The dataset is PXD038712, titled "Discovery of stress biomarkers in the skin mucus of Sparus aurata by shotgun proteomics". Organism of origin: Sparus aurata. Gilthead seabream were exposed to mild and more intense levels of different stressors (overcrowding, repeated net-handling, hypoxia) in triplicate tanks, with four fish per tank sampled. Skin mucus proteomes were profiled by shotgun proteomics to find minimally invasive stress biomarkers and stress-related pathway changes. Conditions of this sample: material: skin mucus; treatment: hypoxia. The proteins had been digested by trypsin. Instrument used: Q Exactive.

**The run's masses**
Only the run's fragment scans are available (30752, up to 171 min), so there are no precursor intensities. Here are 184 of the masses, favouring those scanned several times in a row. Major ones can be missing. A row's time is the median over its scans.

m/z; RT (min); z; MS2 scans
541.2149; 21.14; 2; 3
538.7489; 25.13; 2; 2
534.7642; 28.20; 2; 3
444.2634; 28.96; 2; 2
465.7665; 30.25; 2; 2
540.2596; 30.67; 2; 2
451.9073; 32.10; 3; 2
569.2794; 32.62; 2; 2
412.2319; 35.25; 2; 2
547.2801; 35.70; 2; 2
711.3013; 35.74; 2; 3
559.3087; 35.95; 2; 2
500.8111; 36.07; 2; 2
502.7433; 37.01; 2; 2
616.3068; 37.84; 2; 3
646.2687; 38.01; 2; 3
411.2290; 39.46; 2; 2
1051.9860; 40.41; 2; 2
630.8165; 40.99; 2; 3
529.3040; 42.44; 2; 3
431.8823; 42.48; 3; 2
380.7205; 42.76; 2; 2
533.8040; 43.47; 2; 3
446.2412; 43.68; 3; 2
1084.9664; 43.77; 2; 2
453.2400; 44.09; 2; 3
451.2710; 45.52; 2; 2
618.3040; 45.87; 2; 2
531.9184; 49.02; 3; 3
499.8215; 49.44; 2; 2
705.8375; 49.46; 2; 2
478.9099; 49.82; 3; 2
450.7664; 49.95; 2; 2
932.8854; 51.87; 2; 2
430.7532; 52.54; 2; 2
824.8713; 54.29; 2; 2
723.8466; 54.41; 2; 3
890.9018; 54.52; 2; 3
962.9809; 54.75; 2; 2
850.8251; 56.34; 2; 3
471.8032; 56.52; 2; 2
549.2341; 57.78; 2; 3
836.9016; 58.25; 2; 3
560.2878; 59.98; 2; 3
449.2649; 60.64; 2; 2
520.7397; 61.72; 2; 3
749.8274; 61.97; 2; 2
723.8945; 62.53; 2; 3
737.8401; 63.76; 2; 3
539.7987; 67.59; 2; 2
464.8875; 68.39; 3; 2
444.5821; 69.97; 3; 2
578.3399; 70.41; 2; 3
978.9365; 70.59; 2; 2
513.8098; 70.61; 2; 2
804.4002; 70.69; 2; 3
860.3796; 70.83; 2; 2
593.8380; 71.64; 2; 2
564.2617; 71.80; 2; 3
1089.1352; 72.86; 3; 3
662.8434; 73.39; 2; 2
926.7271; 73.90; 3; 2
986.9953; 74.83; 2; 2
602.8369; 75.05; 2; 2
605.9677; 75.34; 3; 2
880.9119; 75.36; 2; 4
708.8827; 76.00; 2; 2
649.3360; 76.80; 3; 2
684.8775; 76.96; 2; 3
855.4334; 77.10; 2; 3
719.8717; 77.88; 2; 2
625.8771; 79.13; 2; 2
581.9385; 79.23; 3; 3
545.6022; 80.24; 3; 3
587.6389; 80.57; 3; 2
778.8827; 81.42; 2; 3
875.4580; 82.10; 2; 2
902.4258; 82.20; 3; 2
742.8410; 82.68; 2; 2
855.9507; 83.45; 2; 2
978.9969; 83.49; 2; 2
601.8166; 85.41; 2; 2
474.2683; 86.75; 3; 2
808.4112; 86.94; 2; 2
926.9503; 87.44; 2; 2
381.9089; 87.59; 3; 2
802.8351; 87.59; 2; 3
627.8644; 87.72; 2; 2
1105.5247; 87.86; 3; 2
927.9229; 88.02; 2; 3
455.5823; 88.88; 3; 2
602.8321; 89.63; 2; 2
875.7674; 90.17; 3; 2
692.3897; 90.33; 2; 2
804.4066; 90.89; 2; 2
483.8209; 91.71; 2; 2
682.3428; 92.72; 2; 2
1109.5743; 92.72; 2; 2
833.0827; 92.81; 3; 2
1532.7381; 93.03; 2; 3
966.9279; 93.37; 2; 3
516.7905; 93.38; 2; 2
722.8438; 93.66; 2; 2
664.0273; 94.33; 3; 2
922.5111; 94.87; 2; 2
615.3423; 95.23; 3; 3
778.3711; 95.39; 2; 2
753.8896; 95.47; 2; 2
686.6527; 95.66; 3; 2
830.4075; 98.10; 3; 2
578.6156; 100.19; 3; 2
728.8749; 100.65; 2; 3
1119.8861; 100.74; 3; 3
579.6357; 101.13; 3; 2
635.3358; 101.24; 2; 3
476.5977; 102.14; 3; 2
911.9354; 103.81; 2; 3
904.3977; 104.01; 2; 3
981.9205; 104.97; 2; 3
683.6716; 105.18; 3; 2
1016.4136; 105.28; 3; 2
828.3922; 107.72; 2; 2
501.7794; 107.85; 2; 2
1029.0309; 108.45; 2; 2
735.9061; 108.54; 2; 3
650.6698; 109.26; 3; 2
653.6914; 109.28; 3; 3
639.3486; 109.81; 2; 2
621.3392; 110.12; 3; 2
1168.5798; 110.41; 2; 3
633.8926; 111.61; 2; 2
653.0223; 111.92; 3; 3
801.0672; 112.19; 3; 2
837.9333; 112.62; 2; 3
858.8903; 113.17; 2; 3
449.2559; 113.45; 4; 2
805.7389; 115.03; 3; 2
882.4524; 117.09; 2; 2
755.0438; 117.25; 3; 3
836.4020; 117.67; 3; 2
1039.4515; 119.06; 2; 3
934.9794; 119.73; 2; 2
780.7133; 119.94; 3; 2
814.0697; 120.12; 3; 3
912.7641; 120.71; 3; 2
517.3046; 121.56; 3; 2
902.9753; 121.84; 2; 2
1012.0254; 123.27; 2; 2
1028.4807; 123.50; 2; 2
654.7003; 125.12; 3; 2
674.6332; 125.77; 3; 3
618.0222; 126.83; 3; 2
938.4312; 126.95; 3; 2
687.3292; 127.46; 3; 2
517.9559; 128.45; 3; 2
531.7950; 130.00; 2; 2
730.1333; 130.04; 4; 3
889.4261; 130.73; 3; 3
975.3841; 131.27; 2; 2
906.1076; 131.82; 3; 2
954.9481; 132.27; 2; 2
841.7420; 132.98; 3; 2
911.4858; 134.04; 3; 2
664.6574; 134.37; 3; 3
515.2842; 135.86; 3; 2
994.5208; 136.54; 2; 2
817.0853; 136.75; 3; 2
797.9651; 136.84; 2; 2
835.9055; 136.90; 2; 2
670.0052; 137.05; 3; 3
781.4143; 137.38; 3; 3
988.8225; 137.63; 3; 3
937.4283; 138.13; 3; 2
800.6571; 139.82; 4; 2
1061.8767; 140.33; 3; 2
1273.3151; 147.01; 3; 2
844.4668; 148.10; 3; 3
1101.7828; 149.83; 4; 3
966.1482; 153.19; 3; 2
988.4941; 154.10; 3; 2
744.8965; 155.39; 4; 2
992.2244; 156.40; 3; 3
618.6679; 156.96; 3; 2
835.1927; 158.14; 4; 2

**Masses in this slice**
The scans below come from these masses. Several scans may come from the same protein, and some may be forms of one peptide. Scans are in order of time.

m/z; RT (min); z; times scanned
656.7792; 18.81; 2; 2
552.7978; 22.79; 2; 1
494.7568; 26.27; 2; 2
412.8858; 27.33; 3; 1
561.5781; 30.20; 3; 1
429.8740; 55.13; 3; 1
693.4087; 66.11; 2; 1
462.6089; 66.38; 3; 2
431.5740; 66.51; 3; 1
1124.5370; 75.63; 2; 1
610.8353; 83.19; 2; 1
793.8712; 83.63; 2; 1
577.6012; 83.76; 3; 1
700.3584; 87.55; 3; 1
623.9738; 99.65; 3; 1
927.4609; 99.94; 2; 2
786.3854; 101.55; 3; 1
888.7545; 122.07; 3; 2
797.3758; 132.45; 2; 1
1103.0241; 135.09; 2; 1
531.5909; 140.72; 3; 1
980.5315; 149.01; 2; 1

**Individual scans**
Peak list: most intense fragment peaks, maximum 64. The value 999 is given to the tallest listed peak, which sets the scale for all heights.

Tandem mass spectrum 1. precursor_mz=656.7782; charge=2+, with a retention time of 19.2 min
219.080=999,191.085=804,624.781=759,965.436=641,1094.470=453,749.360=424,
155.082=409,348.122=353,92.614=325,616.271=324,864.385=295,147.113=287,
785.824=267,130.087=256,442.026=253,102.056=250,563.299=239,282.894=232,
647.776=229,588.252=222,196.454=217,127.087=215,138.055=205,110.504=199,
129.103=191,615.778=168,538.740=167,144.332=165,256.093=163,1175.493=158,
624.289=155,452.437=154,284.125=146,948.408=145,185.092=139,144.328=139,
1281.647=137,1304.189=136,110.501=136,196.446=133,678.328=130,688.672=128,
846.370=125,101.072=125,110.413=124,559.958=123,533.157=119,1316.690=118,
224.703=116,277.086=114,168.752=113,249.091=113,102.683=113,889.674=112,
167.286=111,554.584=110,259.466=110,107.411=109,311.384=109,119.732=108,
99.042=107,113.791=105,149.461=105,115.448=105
Hits:
1. M[+15.9949]AETDADRMEK (confidence 99%)
Protein: Lysozyme g (lys, B2RFG5)
Fragment matches:
* 102.056 = Imm-E
* 129.103 = y1-H2O
* 130.087 = y1-NH3
* 147.113 = y1
* 155.082 = b2-CH4SO
* 191.085 = a2
* 219.080 = b2
* 284.125 = b3-CH4SO
* 348.122 = b3
* 538.740 = y9-H2O²⁺
* 563.299 = y4
* 624.781 = parent-CH4SO²⁺
* 647.776 = parent-H2O²⁺
* 678.328 = y5
* 749.360 = y6
* 846.370 = y7-H2O
* 864.385 = y7
* 948.408 = y8-NH3
* 965.436 = y8
* 1094.470 = y9

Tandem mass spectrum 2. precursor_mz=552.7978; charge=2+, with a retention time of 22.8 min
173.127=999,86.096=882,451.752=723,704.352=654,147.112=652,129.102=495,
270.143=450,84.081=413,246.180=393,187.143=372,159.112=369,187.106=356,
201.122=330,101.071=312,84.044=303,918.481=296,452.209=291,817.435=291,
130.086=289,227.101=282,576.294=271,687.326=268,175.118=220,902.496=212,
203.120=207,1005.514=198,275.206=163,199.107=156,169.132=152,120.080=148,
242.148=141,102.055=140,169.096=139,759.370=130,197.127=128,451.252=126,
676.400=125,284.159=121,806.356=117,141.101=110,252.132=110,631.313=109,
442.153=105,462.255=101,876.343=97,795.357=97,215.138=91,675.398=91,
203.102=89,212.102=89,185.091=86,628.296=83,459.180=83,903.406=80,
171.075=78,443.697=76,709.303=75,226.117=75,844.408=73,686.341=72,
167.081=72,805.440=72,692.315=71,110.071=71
Hits:
1. VSTIQNTDVK (confidence 99%)
Protein: Cytosolic 5'-nucleotidase 1B-like (LOC115586106, A0A671YJJ7)
Fragment matches:
* 84.044 = Imm-Q-NH3
* 84.081 = Imm-K-NH3
* 86.096 = Imm-L/I
* 101.071 = Imm-Q
* 129.102 = y1-H2O
* 130.086 = y1-NH3
* 147.112 = y1
* 159.112 = a2
* 169.096 = b2-H2O
* 187.106 = b2
* 246.180 = y2
* 270.143 = b3-H2O
* 459.180 = QNTD internal
* 462.255 = y4
* 576.294 = y5
* 686.341 = y6-H2O
* 687.326 = y6-NH3
* 704.352 = y6
* 817.435 = y7
* 918.481 = y8
* 1005.514 = y9

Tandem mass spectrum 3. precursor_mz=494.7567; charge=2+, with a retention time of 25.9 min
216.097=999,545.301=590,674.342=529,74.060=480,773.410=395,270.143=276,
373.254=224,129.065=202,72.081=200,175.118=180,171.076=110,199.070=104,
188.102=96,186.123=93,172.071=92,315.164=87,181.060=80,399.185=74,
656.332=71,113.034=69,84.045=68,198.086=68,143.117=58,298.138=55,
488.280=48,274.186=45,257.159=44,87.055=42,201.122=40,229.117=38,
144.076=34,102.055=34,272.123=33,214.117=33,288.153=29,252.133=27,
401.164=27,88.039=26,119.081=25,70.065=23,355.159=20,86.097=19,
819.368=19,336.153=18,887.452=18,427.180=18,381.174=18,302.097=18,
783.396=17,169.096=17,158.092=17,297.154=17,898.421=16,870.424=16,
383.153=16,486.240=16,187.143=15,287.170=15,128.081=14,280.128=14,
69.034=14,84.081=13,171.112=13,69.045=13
Hits:
1. TNVEGDVVR (confidence 99%)
Protein: Keratin 99 (LOC115581206, A0A671TU92) (or a close relative)
Fragment matches:
* 72.081 = Imm-V
* 74.060 = a1
* 84.045 = Imm-E-H2O
* 87.055 = Imm-N
* 88.039 = Imm-D
* 102.055 = Imm-E
* 158.092 = y1-NH3
* 175.118 = y1
* 186.123 = NV-CO internal
* 188.102 = a2
* 198.086 = b2-H2O
* 199.070 = b2-NH3
* 201.122 = VE-CO internal
* 214.117 = NV internal
* 216.097 = b2
* 229.117 = VE internal
* 257.159 = y2-NH3
* 272.123 = GDV internal
* 274.186 = y2
* 287.170 = a3
* 297.154 = b3-H2O
* 298.138 = b3-NH3
* 302.097 = EGD internal
* 315.164 = b3
* 373.254 = y3
* 401.164 = VEGD internal
* 427.180 = b4-NH3
* 486.240 = parent-NH3²⁺
* 488.280 = y4
* 545.301 = y5
* 656.332 = y6-H2O
* 674.342 = y6
* 773.410 = y7
* 870.424 = y8-NH3
* 887.452 = y8

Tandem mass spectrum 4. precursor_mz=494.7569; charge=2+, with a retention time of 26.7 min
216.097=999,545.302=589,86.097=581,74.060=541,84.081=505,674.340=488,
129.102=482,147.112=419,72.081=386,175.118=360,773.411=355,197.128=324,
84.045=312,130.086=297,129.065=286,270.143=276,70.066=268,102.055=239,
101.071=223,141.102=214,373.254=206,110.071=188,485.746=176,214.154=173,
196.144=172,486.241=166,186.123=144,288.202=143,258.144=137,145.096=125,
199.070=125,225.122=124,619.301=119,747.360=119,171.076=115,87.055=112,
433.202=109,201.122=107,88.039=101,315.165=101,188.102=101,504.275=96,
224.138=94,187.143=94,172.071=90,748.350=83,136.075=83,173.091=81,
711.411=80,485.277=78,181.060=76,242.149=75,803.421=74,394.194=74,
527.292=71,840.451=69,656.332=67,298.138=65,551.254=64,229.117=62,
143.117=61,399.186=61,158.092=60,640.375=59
Same precursor as scan 3. Recurring here: that scan's b2, b3, y1, y3, y5, y6 and y7.
Hits:
1. TNVEGDVVR (confidence 99%)
Protein: Keratin 99 (LOC115581206, A0A671TU92) (or a close relative)
Fragment matches:
* 72.081 = Imm-V
* 74.060 = a1
* 84.045 = Imm-E-H2O
* 87.055 = Imm-N
* 88.039 = Imm-D
* 102.055 = Imm-E
* 158.092 = y1-NH3
* 175.118 = y1
* 188.102 = a2
* 199.070 = b2-NH3
* 216.097 = b2
* 298.138 = b3-NH3
* 315.165 = b3
* 373.254 = y3
* 485.746 = parent-H2O²⁺
* 486.241 = parent-NH3²⁺
* 527.292 = y5-H2O
* 545.302 = y5
* 656.332 = y6-H2O
* 674.340 = y6
* 773.411 = y7

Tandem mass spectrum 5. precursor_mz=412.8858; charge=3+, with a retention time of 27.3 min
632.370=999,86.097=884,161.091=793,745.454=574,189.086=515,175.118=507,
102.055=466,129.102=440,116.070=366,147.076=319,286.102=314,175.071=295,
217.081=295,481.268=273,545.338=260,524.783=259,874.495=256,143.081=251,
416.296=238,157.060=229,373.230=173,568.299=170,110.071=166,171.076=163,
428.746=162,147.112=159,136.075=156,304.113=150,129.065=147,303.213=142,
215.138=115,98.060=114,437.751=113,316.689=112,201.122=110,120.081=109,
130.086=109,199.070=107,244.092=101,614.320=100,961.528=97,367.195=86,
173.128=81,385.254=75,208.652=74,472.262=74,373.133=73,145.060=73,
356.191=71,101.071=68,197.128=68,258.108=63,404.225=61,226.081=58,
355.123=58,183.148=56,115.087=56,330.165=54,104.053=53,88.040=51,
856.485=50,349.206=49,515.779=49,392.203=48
Hits:
1. TSSSELSELKR (confidence 99%)
Protein: Keratin 99 (LOC115581206, A0A671TU92) (or a close relative)
Fragment matches:
* 86.097 = Imm-L/I
* 102.055 = Imm-E
* 147.076 = SS-CO internal
* 157.060 = SS-H2O internal
* 161.091 = a2
* 171.076 = b2-H2O
* 173.128 = LS-CO internal
* 175.071 = SS internal
* 175.118 = y1
* 189.086 = b2
* 199.070 = SE-H2O internal
* 201.122 = LS internal
* 208.652 = y3²⁺
* 217.081 = SE internal
* 258.108 = b3-H2O
* 286.102 = SSE-H2O internal
* 303.213 = y2
* 304.113 = SSE internal
* 316.689 = y5²⁺
* 330.165 = SEL internal
* 373.230 = y6²⁺
* 416.296 = y3
* 428.746 = y7-H2O²⁺
* 437.751 = y7²⁺
* 472.262 = y8-H2O²⁺
* 481.268 = y8²⁺
* 515.779 = y9-H2O²⁺
* 524.783 = y9²⁺
* 545.338 = y4
* 568.299 = y10²⁺
* 632.370 = y5
* 745.454 = y6
* 856.485 = y7-H2O
* 874.495 = y7
* 961.528 = y8

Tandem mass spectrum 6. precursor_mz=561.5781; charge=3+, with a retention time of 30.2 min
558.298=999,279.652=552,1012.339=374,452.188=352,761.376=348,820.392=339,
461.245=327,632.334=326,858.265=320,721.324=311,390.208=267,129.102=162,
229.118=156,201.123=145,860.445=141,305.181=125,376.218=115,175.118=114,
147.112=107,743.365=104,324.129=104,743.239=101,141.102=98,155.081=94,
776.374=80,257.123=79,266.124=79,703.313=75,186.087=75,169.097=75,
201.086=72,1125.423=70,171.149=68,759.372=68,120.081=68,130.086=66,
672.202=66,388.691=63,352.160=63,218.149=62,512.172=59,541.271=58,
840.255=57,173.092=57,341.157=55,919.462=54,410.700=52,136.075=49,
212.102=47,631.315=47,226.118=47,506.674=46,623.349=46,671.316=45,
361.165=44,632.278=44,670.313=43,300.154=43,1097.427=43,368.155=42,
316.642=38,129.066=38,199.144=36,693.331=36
Hits:
1. DSGDHC[+57.0215]ADPGIPAGASR (confidence 99%)
Protein: C3/C5 convertase (LOC115594248, A0A671VIF6)
Fragment matches:
* 129.066 = AG internal
* 141.102 = PA-CO internal
* 155.081 = PG internal
* 169.097 = PA internal
* 175.118 = y1
* 226.118 = PAG internal
* 279.652 = y6²⁺
* 390.208 = y4
* 461.245 = y5
* 506.674 = b10²⁺
* 512.172 = b5
* 541.271 = y6-NH3
* 558.298 = y6
* 672.202 = b6
* 703.313 = y14-H2O²⁺
* 743.239 = b7
* 840.255 = b8-H2O
* 858.265 = b8
* 1012.339 = b10
* 1097.427 = a11
* 1125.423 = b11

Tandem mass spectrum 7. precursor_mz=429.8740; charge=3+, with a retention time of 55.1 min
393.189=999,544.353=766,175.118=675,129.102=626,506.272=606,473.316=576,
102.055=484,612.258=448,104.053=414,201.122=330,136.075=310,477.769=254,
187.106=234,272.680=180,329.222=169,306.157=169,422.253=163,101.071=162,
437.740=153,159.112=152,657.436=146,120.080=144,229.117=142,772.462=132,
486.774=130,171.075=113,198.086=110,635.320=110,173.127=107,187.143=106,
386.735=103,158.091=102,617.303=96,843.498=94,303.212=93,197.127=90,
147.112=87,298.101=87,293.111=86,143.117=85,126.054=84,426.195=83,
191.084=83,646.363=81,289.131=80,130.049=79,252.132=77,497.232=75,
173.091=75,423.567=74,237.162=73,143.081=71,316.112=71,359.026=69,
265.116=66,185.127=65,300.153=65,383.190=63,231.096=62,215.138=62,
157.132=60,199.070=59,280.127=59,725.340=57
Hits:
1. MKYETELSMR (confidence 99%)
Protein: Keratin 99 (LOC115581206, A0A671TU92) (or a close relative)
Fragment matches:
* 102.055 = Imm-E
* 104.053 = Imm-M
* 136.075 = Imm-Y
* 158.091 = y1-NH3
* 175.118 = y1
* 289.131 = y2-NH3
* 306.157 = y2
* 393.189 = y3
* 506.272 = y4
* 617.303 = y5-H2O
* 635.320 = y5
Probable co-eluting peptide: QSVEADIAGLKR (3+), giving y2 303.212, y4 473.316, y5 544.353, y6 657.436, y7 772.462, y8 843.498

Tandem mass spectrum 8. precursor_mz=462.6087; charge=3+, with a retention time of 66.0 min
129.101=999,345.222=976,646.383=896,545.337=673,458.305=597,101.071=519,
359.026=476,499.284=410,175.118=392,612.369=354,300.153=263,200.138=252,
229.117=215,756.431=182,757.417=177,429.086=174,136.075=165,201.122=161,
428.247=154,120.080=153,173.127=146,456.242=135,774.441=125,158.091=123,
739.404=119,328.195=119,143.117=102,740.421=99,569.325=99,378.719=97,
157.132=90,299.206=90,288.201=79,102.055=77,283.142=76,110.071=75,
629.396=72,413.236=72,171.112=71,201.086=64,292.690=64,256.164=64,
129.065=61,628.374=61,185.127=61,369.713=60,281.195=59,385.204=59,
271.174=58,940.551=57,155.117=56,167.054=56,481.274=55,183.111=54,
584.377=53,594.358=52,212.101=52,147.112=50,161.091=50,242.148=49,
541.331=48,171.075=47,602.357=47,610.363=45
Hits:
1. AKVEALQTSIGIR (confidence 98%)
Protein: Keratin 99 (LOC115581206, A0A671TU92) (or a close relative)
Fragment matches:
* 101.071 = Imm-Q
* 102.055 = Imm-E
* 143.117 = IG-CO internal
* 157.132 = AL-CO internal
* 158.091 = y1-NH3
* 171.112 = IG internal
* 173.127 = SI-CO internal
* 175.118 = y1
* 183.111 = b2-NH3
* 185.127 = AL internal
* 200.138 = b2
* 201.086 = EA internal
* 201.122 = SI internal
* 229.117 = VE internal
* 242.148 = LQ internal
* 271.174 = y2-NH3
* 281.195 = b3-H2O
* 288.201 = y2
* 299.206 = b3
* 300.153 = VEA internal
* 328.195 = y3-NH3
* 345.222 = y3
* 378.719 = y7-H2O²⁺
* 413.236 = VEAL internal
* 428.247 = b4
* 456.242 = b9-NH3²⁺
* 458.305 = y4
* 481.274 = b5-H2O
* 499.284 = b5
* 545.337 = y5
* 584.377 = a6
* 594.358 = b6-H2O
* 612.369 = b6
* 628.374 = y6-H2O
* 646.383 = y6
* 740.421 = b7
* 756.431 = y7-H2O
* 757.417 = y7-NH3
* 774.441 = y7
* 940.551 = y9-H2O

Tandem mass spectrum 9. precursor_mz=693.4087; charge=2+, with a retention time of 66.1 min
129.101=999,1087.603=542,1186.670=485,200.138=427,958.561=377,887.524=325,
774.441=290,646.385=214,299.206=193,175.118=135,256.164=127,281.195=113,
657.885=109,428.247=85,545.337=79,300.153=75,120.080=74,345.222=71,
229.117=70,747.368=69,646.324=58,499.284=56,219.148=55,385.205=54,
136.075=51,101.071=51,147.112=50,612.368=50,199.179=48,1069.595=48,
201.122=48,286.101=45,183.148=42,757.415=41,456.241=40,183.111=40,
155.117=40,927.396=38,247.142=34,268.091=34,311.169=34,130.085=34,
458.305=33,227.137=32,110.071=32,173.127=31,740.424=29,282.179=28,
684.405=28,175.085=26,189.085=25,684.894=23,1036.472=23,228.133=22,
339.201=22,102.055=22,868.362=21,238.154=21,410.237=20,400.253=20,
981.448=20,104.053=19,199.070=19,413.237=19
The same neutral mass as scan 8, in a different charge state and at about the same time. Shared peaks include scan 8's b6, b7, y1, y3, y4, y5, y6 and y7.
Hits:
1. AKVEALQTSIGIR (confidence 99%)
Protein: Keratin 99 (LOC115581206, A0A671TU92) (or a close relative)
Fragment matches:
* 101.071 = Imm-Q
* 102.055 = Imm-E
* 173.127 = SI-CO internal
* 175.118 = y1
* 183.111 = b2-NH3
* 189.085 = TS internal
* 200.138 = b2
* 201.122 = SI internal
* 229.117 = VE internal
* 281.195 = b3-H2O
* 282.179 = b3-NH3
* 299.206 = b3
* 300.153 = VEA internal
* 345.222 = y3
* 400.253 = a4
* 410.237 = b4-H2O
* 413.237 = VEAL internal
* 428.247 = b4
* 456.241 = b9-NH3²⁺
* 458.305 = y4
* 499.284 = b5
* 545.337 = y5
* 612.368 = b6
* 646.385 = y6
* 657.885 = y12²⁺
* 684.405 = parent-H2O²⁺
* 684.894 = parent-NH3²⁺
* 740.424 = b7
* 757.415 = y7-NH3
* 774.441 = y7
* 887.524 = y8
* 958.561 = y9
* 1069.595 = y10-H2O
* 1087.603 = y10
* 1186.670 = y11

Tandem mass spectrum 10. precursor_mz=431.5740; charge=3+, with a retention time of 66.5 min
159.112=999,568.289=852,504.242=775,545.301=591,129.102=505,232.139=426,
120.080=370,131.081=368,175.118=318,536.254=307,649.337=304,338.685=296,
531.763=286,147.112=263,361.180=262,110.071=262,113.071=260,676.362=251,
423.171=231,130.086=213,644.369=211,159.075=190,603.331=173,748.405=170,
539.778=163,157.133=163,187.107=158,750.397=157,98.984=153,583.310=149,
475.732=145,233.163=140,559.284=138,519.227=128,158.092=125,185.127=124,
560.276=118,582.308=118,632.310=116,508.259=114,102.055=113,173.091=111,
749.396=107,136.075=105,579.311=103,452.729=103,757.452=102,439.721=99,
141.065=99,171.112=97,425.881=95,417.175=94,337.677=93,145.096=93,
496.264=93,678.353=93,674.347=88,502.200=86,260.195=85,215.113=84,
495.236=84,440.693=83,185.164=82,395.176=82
Hits:
1. NGNHIIVLAEGR (confidence 99%)
Protein: adenosylhomocysteinase (AHCY, A0A671UQ44)
Fragment matches:
* 102.055 = Imm-E
* 110.071 = Imm-H
* 158.092 = y1-NH3
* 175.118 = y1
* 215.113 = y2-NH3
* 232.139 = y2
* 361.180 = y3
* 395.176 = a4
* 423.171 = b4
* 508.259 = a5
* 519.227 = b5-NH3
* 536.254 = b5
* 545.301 = y5
* 632.310 = b6-NH3
* 644.369 = y6
* 649.337 = b6
* 748.405 = b7
* 757.452 = y7

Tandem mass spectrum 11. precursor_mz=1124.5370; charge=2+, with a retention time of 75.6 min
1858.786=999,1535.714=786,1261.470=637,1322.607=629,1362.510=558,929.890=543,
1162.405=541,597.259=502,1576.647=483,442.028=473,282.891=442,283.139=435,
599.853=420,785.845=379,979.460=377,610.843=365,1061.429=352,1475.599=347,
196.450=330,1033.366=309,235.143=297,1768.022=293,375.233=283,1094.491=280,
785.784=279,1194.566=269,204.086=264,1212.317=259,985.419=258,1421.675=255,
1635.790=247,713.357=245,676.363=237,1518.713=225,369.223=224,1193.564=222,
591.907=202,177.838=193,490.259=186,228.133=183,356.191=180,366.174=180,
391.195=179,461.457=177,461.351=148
Hits:
1. VQQSGNVNVEVDSTDSVDLSR (confidence 99%)
Protein: Keratin 99 (LOC115581206, A0A671TU92) (or a close relative)
Fragment matches:
* 228.133 = b2
* 356.191 = b3
* 375.233 = y3
* 490.259 = y4
* 597.259 = b6-NH3
* 676.363 = y6
* 713.357 = b7
* 979.460 = y9
* 1094.491 = y10
* 1193.564 = y11
* 1194.566 = y11 M+1
* 1322.607 = y12
* 1421.675 = y13
* 1535.714 = y14
Probable co-eluting peptide: VYQPGQTLTVEC[+57.0215]NTC[+57.0215]YC[+57.0215]R (2+), giving b3 391.195, y7 1033.366, y8 1162.405, y9 1261.470, y10 1362.510, y11 1475.599, y12 1576.647, y15 1858.786

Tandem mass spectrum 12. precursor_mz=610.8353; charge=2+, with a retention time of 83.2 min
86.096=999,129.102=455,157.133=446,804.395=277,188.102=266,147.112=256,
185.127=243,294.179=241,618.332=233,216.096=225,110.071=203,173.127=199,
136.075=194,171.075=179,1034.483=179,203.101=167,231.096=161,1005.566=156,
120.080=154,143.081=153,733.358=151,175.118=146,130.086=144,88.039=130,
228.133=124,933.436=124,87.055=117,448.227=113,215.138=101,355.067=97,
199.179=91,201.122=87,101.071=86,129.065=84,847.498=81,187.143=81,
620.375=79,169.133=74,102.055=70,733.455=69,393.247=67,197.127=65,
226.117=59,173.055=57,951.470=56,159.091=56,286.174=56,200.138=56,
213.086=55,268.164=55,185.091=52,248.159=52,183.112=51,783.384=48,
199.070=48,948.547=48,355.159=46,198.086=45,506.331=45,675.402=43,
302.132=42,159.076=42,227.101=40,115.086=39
Hits:
1. NTGTNLNLVFK (confidence 99%)
Protein: C3/C5 convertase (LOC115594248, A0A671VIF6)
Fragment matches:
* 86.096 = Imm-L/I
* 87.055 = a1
* 120.080 = Imm-F
* 129.102 = y1-H2O
* 130.086 = y1-NH3
* 147.112 = y1
* 188.102 = a2
* 198.086 = b2-H2O
* 199.070 = b2-NH3
* 216.096 = b2
* 294.179 = y2
* 393.247 = y3
* 506.331 = y4
* 620.375 = y5
* 733.455 = y6
* 847.498 = y7
* 948.547 = y8
* 1005.566 = y9
Probable co-eluting peptide: ALTEADGLSWR (2+), giving y1 175.118, b2 185.127, b3 286.174, y3 448.227, y5 618.332, y6 733.358, y7 804.395, y8 933.436, y9 1034.483

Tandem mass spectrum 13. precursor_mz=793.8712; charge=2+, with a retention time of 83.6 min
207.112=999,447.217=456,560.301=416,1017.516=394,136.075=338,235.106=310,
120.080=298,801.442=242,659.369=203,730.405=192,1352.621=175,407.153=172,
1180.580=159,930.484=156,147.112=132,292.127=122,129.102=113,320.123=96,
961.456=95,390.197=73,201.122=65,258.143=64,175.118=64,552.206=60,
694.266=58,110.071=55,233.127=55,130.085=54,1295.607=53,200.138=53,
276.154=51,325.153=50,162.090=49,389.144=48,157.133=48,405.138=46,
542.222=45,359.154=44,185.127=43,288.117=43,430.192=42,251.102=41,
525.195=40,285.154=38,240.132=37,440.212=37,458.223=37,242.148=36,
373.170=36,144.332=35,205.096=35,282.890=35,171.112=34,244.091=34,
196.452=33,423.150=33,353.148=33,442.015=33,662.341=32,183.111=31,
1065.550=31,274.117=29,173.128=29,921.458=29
Hits:
1. SFGDYSEAAVIGNEK (confidence 99%)
Protein: Keratin 99 (LOC115581206, A0A671TU92) (or a close relative)
Fragment matches:
* 120.080 = Imm-F
* 129.102 = y1-H2O
* 130.085 = y1-NH3
* 136.075 = Imm-Y
* 147.112 = y1
* 171.112 = AV internal
* 205.096 = FG internal
* 207.112 = a2
* 235.106 = b2
* 242.148 = AAV internal
* 244.091 = NE internal
* 251.102 = YS internal
* 258.143 = y2-H2O
* 274.117 = b3-H2O
* 276.154 = y2
* 285.154 = IGN internal
* 288.117 = SEA internal
* 292.127 = b3
* 320.123 = FGD internal
* 359.154 = SEAA internal
* 373.170 = y3-NH3
* 389.144 = b4-H2O
* 390.197 = y3
* 407.153 = b4
* 423.150 = GDYS internal
* 430.192 = y4-NH3
* 447.217 = y4
* 552.206 = b5-H2O
* 560.301 = y5
* 659.369 = y6
* 730.405 = y7
* 801.442 = y8
* 930.484 = y9
* 1017.516 = y10
* 1180.580 = y11
* 1295.607 = y12
* 1352.621 = y13

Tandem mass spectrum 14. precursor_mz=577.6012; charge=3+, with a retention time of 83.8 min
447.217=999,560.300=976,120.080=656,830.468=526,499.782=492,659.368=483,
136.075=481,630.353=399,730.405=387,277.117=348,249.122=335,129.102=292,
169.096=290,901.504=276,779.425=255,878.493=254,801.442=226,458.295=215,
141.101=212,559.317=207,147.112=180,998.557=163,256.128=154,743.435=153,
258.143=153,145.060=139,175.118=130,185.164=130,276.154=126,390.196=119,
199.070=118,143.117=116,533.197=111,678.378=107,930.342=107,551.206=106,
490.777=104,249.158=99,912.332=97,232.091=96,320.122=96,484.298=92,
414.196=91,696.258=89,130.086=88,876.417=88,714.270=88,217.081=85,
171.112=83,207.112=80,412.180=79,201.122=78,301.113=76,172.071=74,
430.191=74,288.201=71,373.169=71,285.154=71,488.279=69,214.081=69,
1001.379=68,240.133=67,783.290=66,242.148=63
Relative to scan 13, the neutral mass is about 144.05 Da heavier. The peaks in common include scan 13's y1, y2, y3, y4, y5, y6, y7 and y8. Shifted by that mass: that scan's b4 to 551.206 (b6 here).
Hits:
1. SGSFGDYSEAAVIGNEK (confidence 99%)
Protein: Keratin 99 (LOC115581206, A0A671TU92) (or a close relative)
Fragment matches:
* 120.080 = Imm-F
* 129.102 = y1-H2O
* 130.086 = y1-NH3
* 136.075 = Imm-Y
* 143.117 = AV-CO internal
* 145.060 = b2
* 147.112 = y1
* 171.112 = AV internal
* 172.071 = GN internal
* 199.070 = SE-H2O internal
* 214.081 = b3-H2O
* 217.081 = SE internal
* 232.091 = b3
* 242.148 = AAV internal
* 258.143 = y2-H2O
* 276.154 = y2
* 285.154 = IGN internal
* 301.113 = GNE internal
* 320.122 = FGD internal
* 373.169 = y3-NH3
* 390.196 = y3
* 414.196 = IGNE internal
* 430.191 = y4-NH3
* 447.217 = y4
* 533.197 = b6-H2O
* 551.206 = b6
* 560.300 = y5
* 659.368 = y6
* 696.258 = b7-H2O
* 714.270 = b7
* 730.405 = y7
* 783.290 = b8-H2O
* 801.442 = y8
* 912.332 = b9-H2O
* 930.342 = b9
* 1001.379 = b10

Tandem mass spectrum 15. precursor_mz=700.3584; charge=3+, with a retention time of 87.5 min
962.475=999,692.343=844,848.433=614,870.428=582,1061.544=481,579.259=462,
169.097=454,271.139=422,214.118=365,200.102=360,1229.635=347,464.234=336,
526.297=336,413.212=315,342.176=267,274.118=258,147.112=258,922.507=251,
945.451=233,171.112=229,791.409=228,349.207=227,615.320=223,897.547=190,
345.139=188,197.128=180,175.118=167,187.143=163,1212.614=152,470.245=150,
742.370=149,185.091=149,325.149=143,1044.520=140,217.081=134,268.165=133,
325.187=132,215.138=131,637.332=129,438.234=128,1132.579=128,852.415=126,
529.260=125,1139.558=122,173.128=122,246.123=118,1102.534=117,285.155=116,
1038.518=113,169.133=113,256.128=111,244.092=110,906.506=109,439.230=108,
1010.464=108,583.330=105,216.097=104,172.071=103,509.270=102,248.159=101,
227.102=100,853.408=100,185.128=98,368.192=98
Hits:
1. AAAQALTDQPAVNGVIDDTTK (confidence 99%)
Protein: Dihydrolipoyllysine-residue succinyltransferase component of 2-oxoglutarate dehydrogenase complex, mitochondrial (DLST, A0A671V2Q1)
Fragment matches:
* 147.112 = y1
* 169.097 = PA internal
* 171.112 = AV internal
* 172.071 = NG internal
* 185.128 = AL internal
* 187.143 = LT-CO internal
* 197.128 = LT-H2O internal
* 200.102 = AQ internal
* 214.118 = b3
* 215.138 = LT internal
* 216.097 = DQ-CO internal
* 217.081 = TD internal
* 244.092 = DQ internal
* 248.159 = y2
* 268.165 = PAV internal
* 271.139 = AAQ internal
* 285.155 = AVN internal
* 325.149 = b4-NH3
* 342.176 = b4
* 345.139 = TDQ internal
* 349.207 = y3
* 413.212 = b5
* 439.230 = PAVNG internal
* 464.234 = y4
* 509.270 = b6-NH3
* 526.297 = b6
* 579.259 = y5
* 615.320 = y12²⁺
* 692.343 = y6
* 742.370 = b8
* 791.409 = y7
* 848.433 = y8
* 852.415 = b9-H2O
* 853.408 = b9-NH3
* 870.428 = b9
* 945.451 = y9-NH3
* 962.475 = y9
* 1038.518 = b11
* 1044.520 = y10-NH3
* 1061.544 = y10
* 1132.579 = y11
* 1212.614 = y12-NH3
* 1229.635 = y12

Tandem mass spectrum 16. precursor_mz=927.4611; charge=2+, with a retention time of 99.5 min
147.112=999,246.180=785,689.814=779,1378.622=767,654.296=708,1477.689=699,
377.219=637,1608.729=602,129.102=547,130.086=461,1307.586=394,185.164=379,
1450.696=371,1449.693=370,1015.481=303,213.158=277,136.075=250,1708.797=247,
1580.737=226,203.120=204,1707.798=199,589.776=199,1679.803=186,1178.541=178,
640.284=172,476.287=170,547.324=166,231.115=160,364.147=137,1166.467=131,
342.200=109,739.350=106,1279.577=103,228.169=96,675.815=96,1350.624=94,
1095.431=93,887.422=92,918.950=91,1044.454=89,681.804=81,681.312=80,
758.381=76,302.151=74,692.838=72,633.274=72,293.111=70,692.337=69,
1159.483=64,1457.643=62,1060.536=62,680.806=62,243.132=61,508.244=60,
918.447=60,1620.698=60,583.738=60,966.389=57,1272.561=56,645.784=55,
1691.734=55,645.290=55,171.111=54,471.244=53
Hits:
1. VLEEMREQYEAVMVK (confidence 99%)
Protein: Keratin 99 (LOC115581206, A0A671TU92) (or a close relative)
Fragment matches:
* 129.102 = y1-H2O
* 130.086 = y1-NH3
* 136.075 = Imm-Y
* 147.112 = y1
* 171.111 = AV internal
* 185.164 = a2
* 203.120 = VM-CO internal
* 213.158 = b2
* 228.169 = y2-H2O
* 231.115 = VM internal
* 243.132 = LE internal
* 246.180 = y2
* 293.111 = YE internal
* 302.151 = AVM internal
* 342.200 = b3
* 364.147 = YEA internal
* 377.219 = y3
* 471.244 = b4
* 476.287 = y4
* 508.244 = b8²⁺
* 547.324 = y5
* 589.776 = b9²⁺
* 645.290 = b10-H2O²⁺
* 645.784 = b10-NH3²⁺
* 654.296 = b10²⁺
* 680.806 = b11-H2O²⁺
* 681.312 = b11-H2O²⁺ M+1
* 689.814 = b11²⁺
* 692.337 = y11²⁺
* 692.838 = y11²⁺ M+1
* 739.350 = b12²⁺
* 758.381 = b6
* 887.422 = b7
* 918.447 = parent-H2O²⁺
* 918.950 = parent-NH3²⁺
* 1015.481 = b8
* 1178.541 = b9
* 1307.586 = b10
* 1350.624 = a11
* 1378.622 = b11
* 1449.693 = a12
* 1450.696 = a12 M+1
* 1477.689 = b12
* 1580.737 = a13
* 1608.729 = b13
* 1679.803 = a14
* 1707.798 = b14
* 1708.797 = b14 M+1

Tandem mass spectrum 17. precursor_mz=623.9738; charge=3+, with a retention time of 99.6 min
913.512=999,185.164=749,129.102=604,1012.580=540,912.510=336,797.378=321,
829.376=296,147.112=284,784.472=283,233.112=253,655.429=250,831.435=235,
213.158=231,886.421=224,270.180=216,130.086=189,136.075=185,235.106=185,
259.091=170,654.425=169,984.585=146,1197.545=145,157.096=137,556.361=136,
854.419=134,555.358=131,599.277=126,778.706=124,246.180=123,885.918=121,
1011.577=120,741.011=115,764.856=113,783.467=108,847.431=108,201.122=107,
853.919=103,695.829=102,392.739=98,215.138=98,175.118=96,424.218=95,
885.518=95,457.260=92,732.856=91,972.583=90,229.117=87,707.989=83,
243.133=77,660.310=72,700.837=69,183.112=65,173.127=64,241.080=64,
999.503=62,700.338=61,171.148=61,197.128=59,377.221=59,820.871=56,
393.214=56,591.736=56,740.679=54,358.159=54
Against scan 16, this peptide measures about 15.99 Da heavier. Shared peaks include that scan's b2, y1, y2 and y3. Shifted by that mass, divided by the ion's charge: that scan's y11²⁺ to 700.338.
Hits:
1. VLEEM[+15.9949]REQYEAVMVK (confidence 50%)
2. VLEEMREQYEAVM[+15.9949]VK (confidence 50%)
The peaks do not settle the modification site.
Protein: Keratin 99 (LOC115581206, A0A671TU92) (or a close relative)
Fragment matches (best match):
* 129.102 = y1-H2O
* 130.086 = y1-NH3
* 136.075 = Imm-Y
* 147.112 = y1
* 185.164 = a2
* 213.158 = b2
* 246.180 = y2
* 377.221 = y3
* 700.338 = y11²⁺
* 700.837 = y11²⁺ M+1
* 732.856 = y12-CH4SO²⁺
* 764.856 = y12²⁺
* 797.378 = y13-CH4SO²⁺
* 820.871 = y13-NH3²⁺
* 829.376 = y13²⁺
* 853.919 = y14-CH4SO²⁺
* 854.419 = y14-CH4SO²⁺ M+1
* 885.918 = y14²⁺
* 886.421 = y14²⁺ M+1

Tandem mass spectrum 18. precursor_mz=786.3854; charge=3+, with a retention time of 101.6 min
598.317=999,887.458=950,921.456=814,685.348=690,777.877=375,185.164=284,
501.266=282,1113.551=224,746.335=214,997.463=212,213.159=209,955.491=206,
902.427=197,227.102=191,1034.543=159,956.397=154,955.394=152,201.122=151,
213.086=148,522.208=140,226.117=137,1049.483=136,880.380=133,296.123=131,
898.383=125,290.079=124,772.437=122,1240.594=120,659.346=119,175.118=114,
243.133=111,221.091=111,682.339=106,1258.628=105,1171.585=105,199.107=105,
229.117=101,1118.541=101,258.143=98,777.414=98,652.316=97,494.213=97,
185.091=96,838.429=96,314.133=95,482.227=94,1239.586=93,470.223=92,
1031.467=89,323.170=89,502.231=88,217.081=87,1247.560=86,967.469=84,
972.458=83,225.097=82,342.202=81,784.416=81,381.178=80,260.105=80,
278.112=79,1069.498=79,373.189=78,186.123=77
Hits:
1. LVEC[+57.0215]PDPSVLEYGNVSPPQEK (confidence 99%)
Protein: C3/C5 convertase (LOC115594248, A0A671VIF6)
Fragment matches:
* 185.164 = a2
* 213.159 = b2
* 258.143 = y2-H2O
* 323.170 = PPQ internal
* 342.202 = b3
* 501.266 = y4
* 502.231 = b4
* 598.317 = y5
* 685.348 = y6
* 784.416 = y7
* 880.380 = b8-H2O
* 997.463 = b9
* 1118.541 = y10
* 1239.586 = b11
* 1240.594 = b11 M+1

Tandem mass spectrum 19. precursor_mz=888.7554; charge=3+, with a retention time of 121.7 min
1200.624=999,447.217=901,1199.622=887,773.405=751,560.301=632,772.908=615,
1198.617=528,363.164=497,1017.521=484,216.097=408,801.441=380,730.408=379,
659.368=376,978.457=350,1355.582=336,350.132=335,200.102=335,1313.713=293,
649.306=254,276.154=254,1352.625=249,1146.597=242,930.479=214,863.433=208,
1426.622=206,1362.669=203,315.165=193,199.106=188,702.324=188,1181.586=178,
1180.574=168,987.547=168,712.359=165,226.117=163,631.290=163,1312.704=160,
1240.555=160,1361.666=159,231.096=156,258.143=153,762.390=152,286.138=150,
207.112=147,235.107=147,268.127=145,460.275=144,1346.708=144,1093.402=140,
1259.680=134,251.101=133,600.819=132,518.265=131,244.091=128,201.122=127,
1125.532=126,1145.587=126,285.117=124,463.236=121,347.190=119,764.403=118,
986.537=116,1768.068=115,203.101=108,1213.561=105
Relative to scan 14, this peptide measures about 933.46 Da heavier. Recurring here: scan 14's y2, y4, y5, y6, y7 and y8.
Hits:
1. ISQSQSVFGSGSFGDYSEAAVIGNEK (confidence 90%)
Protein: Keratin 99 (LOC115581206, A0A671TU92) (or a close relative)
Fragment matches:
* 201.122 = b2
* 258.143 = y2-H2O
* 276.154 = y2
* 315.165 = QSV internal
* 447.217 = y4
* 560.301 = y5
* 659.368 = y6
* 712.359 = b7-H2O
* 730.408 = y7
* 801.441 = y8
* 930.479 = y9
* 1017.521 = y10
* 1180.574 = y11
* 1181.586 = y11 M+1
* 1352.625 = y13

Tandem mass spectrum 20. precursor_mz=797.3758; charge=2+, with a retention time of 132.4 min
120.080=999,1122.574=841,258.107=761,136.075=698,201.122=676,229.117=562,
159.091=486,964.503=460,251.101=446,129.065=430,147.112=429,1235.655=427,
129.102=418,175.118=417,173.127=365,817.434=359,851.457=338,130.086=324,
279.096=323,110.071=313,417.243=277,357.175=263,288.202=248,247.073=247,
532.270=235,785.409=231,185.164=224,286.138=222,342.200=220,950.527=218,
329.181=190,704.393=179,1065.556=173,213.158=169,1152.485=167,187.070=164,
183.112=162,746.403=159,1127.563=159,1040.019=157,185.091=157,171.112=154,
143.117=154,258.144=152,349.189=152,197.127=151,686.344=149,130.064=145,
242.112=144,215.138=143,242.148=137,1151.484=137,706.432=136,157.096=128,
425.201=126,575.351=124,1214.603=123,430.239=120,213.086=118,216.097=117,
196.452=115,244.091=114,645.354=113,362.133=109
Hits:
1. DYTSYFATIN[+0.9840]ELR (confidence 99%)
Protein: Keratin 99 (LOC115581206, A0A671TU92) (or a close relative)
Fragment matches:
* 120.080 = Imm-F
* 136.075 = Imm-Y
* 175.118 = y1
* 251.101 = a2
* 279.096 = b2
* 288.202 = y2
* 362.133 = b3-H2O
* 417.243 = y3
* 532.270 = y4
* 645.354 = y5
* 746.403 = y6
* 817.434 = y7
* 964.503 = y8
* 1127.563 = y9
* 1214.603 = y10

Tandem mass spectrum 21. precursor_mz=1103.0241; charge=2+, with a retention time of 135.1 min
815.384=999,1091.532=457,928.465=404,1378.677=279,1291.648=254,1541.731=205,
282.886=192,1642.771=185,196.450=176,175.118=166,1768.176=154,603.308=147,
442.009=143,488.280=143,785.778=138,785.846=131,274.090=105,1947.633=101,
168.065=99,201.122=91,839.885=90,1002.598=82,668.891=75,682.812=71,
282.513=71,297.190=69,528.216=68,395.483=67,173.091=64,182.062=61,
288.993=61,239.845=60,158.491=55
Hits:
1. GSLSSMTYSSLYIPDDIAER (confidence 99%)
Protein: a variant or close relative of Lipoxygenase domain-containing protein (LOC115591220, A0A671X1L3)
Fragment matches:
* 175.118 = y1
* 201.122 = SL internal
* 488.280 = y4
* 603.308 = y5
* 815.384 = y7
* 928.465 = y8
* 1091.532 = y9
* 1291.648 = y11
* 1378.677 = y12
* 1541.731 = y13
* 1642.771 = y14

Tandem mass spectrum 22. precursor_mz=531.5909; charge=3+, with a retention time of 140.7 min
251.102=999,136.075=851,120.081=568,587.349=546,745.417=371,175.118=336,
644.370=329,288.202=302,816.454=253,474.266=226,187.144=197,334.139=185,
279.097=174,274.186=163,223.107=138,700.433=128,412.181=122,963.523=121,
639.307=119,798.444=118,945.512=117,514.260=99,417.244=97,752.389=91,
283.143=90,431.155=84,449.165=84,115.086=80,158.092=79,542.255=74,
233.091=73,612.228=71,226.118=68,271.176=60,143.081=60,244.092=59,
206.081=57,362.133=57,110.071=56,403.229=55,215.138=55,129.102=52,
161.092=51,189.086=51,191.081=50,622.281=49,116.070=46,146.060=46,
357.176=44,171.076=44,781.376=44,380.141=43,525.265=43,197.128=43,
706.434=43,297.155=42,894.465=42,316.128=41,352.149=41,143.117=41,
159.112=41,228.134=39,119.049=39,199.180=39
Against scan 20, the neutral mass is about 0.99 Da lighter. Recurring here: that scan's b2, y1, y2 and y3. Shifted by that mass: that scan's y5 to 644.370, y6 to 745.417, y7 to 816.454, y8 to 963.523.
Hits:
1. DYTSYFATINELR (confidence 99%)
Protein: Keratin 99 (LOC115581206, A0A671TU92) (or a close relative)
Fragment matches:
* 120.081 = Imm-F
* 136.075 = Imm-Y
* 158.092 = y1-NH3
* 161.092 = TS-CO internal
* 171.076 = TS-H2O internal
* 175.118 = y1
* 187.144 = TI-CO internal
* 189.086 = TS internal
* 197.128 = TI-H2O internal
* 215.138 = TI internal
* 228.134 = IN internal
* 244.092 = NE internal
* 251.102 = a2
* 271.176 = y2-NH3
* 279.097 = b2
* 288.202 = y2
* 352.149 = a3
* 357.176 = INE internal
* 362.133 = b3-H2O
* 380.141 = b3
* 417.244 = y3
* 449.165 = b4-H2O
* 514.260 = y4-NH3
* 612.228 = b5-H2O
* 644.370 = y5
* 745.417 = y6
* 798.444 = y7-H2O
* 816.454 = y7
* 945.512 = y8-H2O
* 963.523 = y8

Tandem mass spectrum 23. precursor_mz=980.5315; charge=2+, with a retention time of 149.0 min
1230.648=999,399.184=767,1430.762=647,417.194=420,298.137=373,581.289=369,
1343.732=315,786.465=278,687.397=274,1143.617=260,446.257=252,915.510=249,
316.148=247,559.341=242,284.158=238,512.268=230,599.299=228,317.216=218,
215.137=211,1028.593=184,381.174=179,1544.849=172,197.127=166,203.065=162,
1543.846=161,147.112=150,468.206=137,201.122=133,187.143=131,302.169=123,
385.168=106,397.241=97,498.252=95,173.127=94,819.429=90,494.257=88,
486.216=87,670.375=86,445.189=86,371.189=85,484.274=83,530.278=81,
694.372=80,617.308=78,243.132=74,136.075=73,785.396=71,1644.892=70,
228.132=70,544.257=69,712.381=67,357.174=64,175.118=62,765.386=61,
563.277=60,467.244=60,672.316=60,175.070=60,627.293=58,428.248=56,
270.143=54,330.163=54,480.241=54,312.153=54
Hits:
1. DSLTLSISDLEVQIEGLK (confidence 99%)
Protein: Keratin 99 (LOC115581206, A0A671TU92) (or a close relative)
Fragment matches:
* 147.112 = y1
* 173.127 = SL-CO internal
* 175.070 = a2
* 187.143 = LT-CO internal
* 197.127 = LT-H2O internal
* 201.122 = SL internal
* 203.065 = b2
* 215.137 = LT internal
* 228.132 = VQ internal
* 243.132 = LE internal
* 284.158 = SLT-H2O internal
* 298.137 = b3-H2O
* 302.169 = SLT internal
* 316.148 = b3
* 317.216 = y3
* 357.174 = EVQ internal
* 371.189 = QIE internal
* 399.184 = b4-H2O
* 417.194 = b4
* 428.248 = y4-H2O
* 445.189 = SDLE internal
* 446.257 = y4
* 512.268 = b5-H2O
* 530.278 = b5
* 559.341 = y5
* 599.299 = b6-H2O
* 617.308 = b6
* 670.375 = y6-NH3
* 687.397 = y6
* 712.381 = b7-H2O
* 786.465 = y7
* 915.510 = y8
* 1028.593 = y9
* 1143.617 = y10
* 1230.648 = y11
* 1343.732 = y12
* 1430.762 = y13
* 1543.846 = y14
* 1544.849 = y14 M+1
* 1644.892 = y15

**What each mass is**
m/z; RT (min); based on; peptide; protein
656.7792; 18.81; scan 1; M[+15.9949]AETDADRMEK; lys
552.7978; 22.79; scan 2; VSTIQNTDVK; Cytosolic 5'-nucleotidase 1B-like (A0A671YJJ7)
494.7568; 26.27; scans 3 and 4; TNVEGDVVR; Keratin 99 (A0A671TU92) (or a close relative)
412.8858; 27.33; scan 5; TSSSELSELKR; Keratin 99 (A0A671TU92) (or a close relative)
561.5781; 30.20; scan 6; DSGDHC[+57.0215]ADPGIPAGASR; C3/C5 convertase (A0A671VIF6)
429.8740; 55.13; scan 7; MKYETELSMR; Keratin 99 (A0A671TU92) (or a close relative)
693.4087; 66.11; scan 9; AKVEALQTSIGIR; Keratin 99 (A0A671TU92) (or a close relative)
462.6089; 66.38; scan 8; AKVEALQTSIGIR; Keratin 99 (A0A671TU92) (or a close relative)
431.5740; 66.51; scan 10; NGNHIIVLAEGR; AHCY
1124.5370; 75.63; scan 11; VQQSGNVNVEVDSTDSVDLSR; Keratin 99 (A0A671TU92) (or a close relative)
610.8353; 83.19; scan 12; NTGTNLNLVFK; C3/C5 convertase (A0A671VIF6)
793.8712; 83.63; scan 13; SFGDYSEAAVIGNEK; Keratin 99 (A0A671TU92) (or a close relative)
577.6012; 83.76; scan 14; SGSFGDYSEAAVIGNEK; Keratin 99 (A0A671TU92) (or a close relative)
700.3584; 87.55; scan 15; AAAQALTDQPAVNGVIDDTTK; DLST
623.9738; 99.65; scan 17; VLEEM[+15.9949]REQYEAVMVK (site uncertain); Keratin 99 (A0A671TU92) (or a close relative)
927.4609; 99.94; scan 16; VLEEMREQYEAVMVK; Keratin 99 (A0A671TU92) (or a close relative)
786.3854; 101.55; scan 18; LVEC[+57.0215]PDPSVLEYGNVSPPQEK; C3/C5 convertase (A0A671VIF6)
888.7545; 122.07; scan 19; ISQSQSVFGSGSFGDYSEAAVIGNEK; Keratin 99 (A0A671TU92) (or a close relative)
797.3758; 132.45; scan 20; DYTSYFATIN[+0.9840]ELR; Keratin 99 (A0A671TU92) (or a close relative)
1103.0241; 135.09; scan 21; GSLSSMTYSSLYIPDDIAER; a variant or close relative of Lipoxygenase domain-containing protein (A0A671X1L3)
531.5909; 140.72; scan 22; DYTSYFATINELR; Keratin 99 (A0A671TU92) (or a close relative)
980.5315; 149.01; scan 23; DSLTLSISDLEVQIEGLK; Keratin 99 (A0A671TU92) (or a close relative)

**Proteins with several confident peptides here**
- Scans 3, 4, 5, 7, 8, 9, 11, 13, 14, 16, 17, 19, 20, 22 and 23: 11 peptides of Keratin 99 (LOC115581206, A0A671TU92). These scans cover residues 143-168, 213-225, 254-272, 278-295, 314-349, 360-372 and 378-388 of its 524 residues.
- Scans 6, 12 and 18: 3 peptides of C3/C5 convertase (LOC115594248, A0A671VIF6). These scans cover residues 98-118, 159-175 and 345-355 of its 765 residues.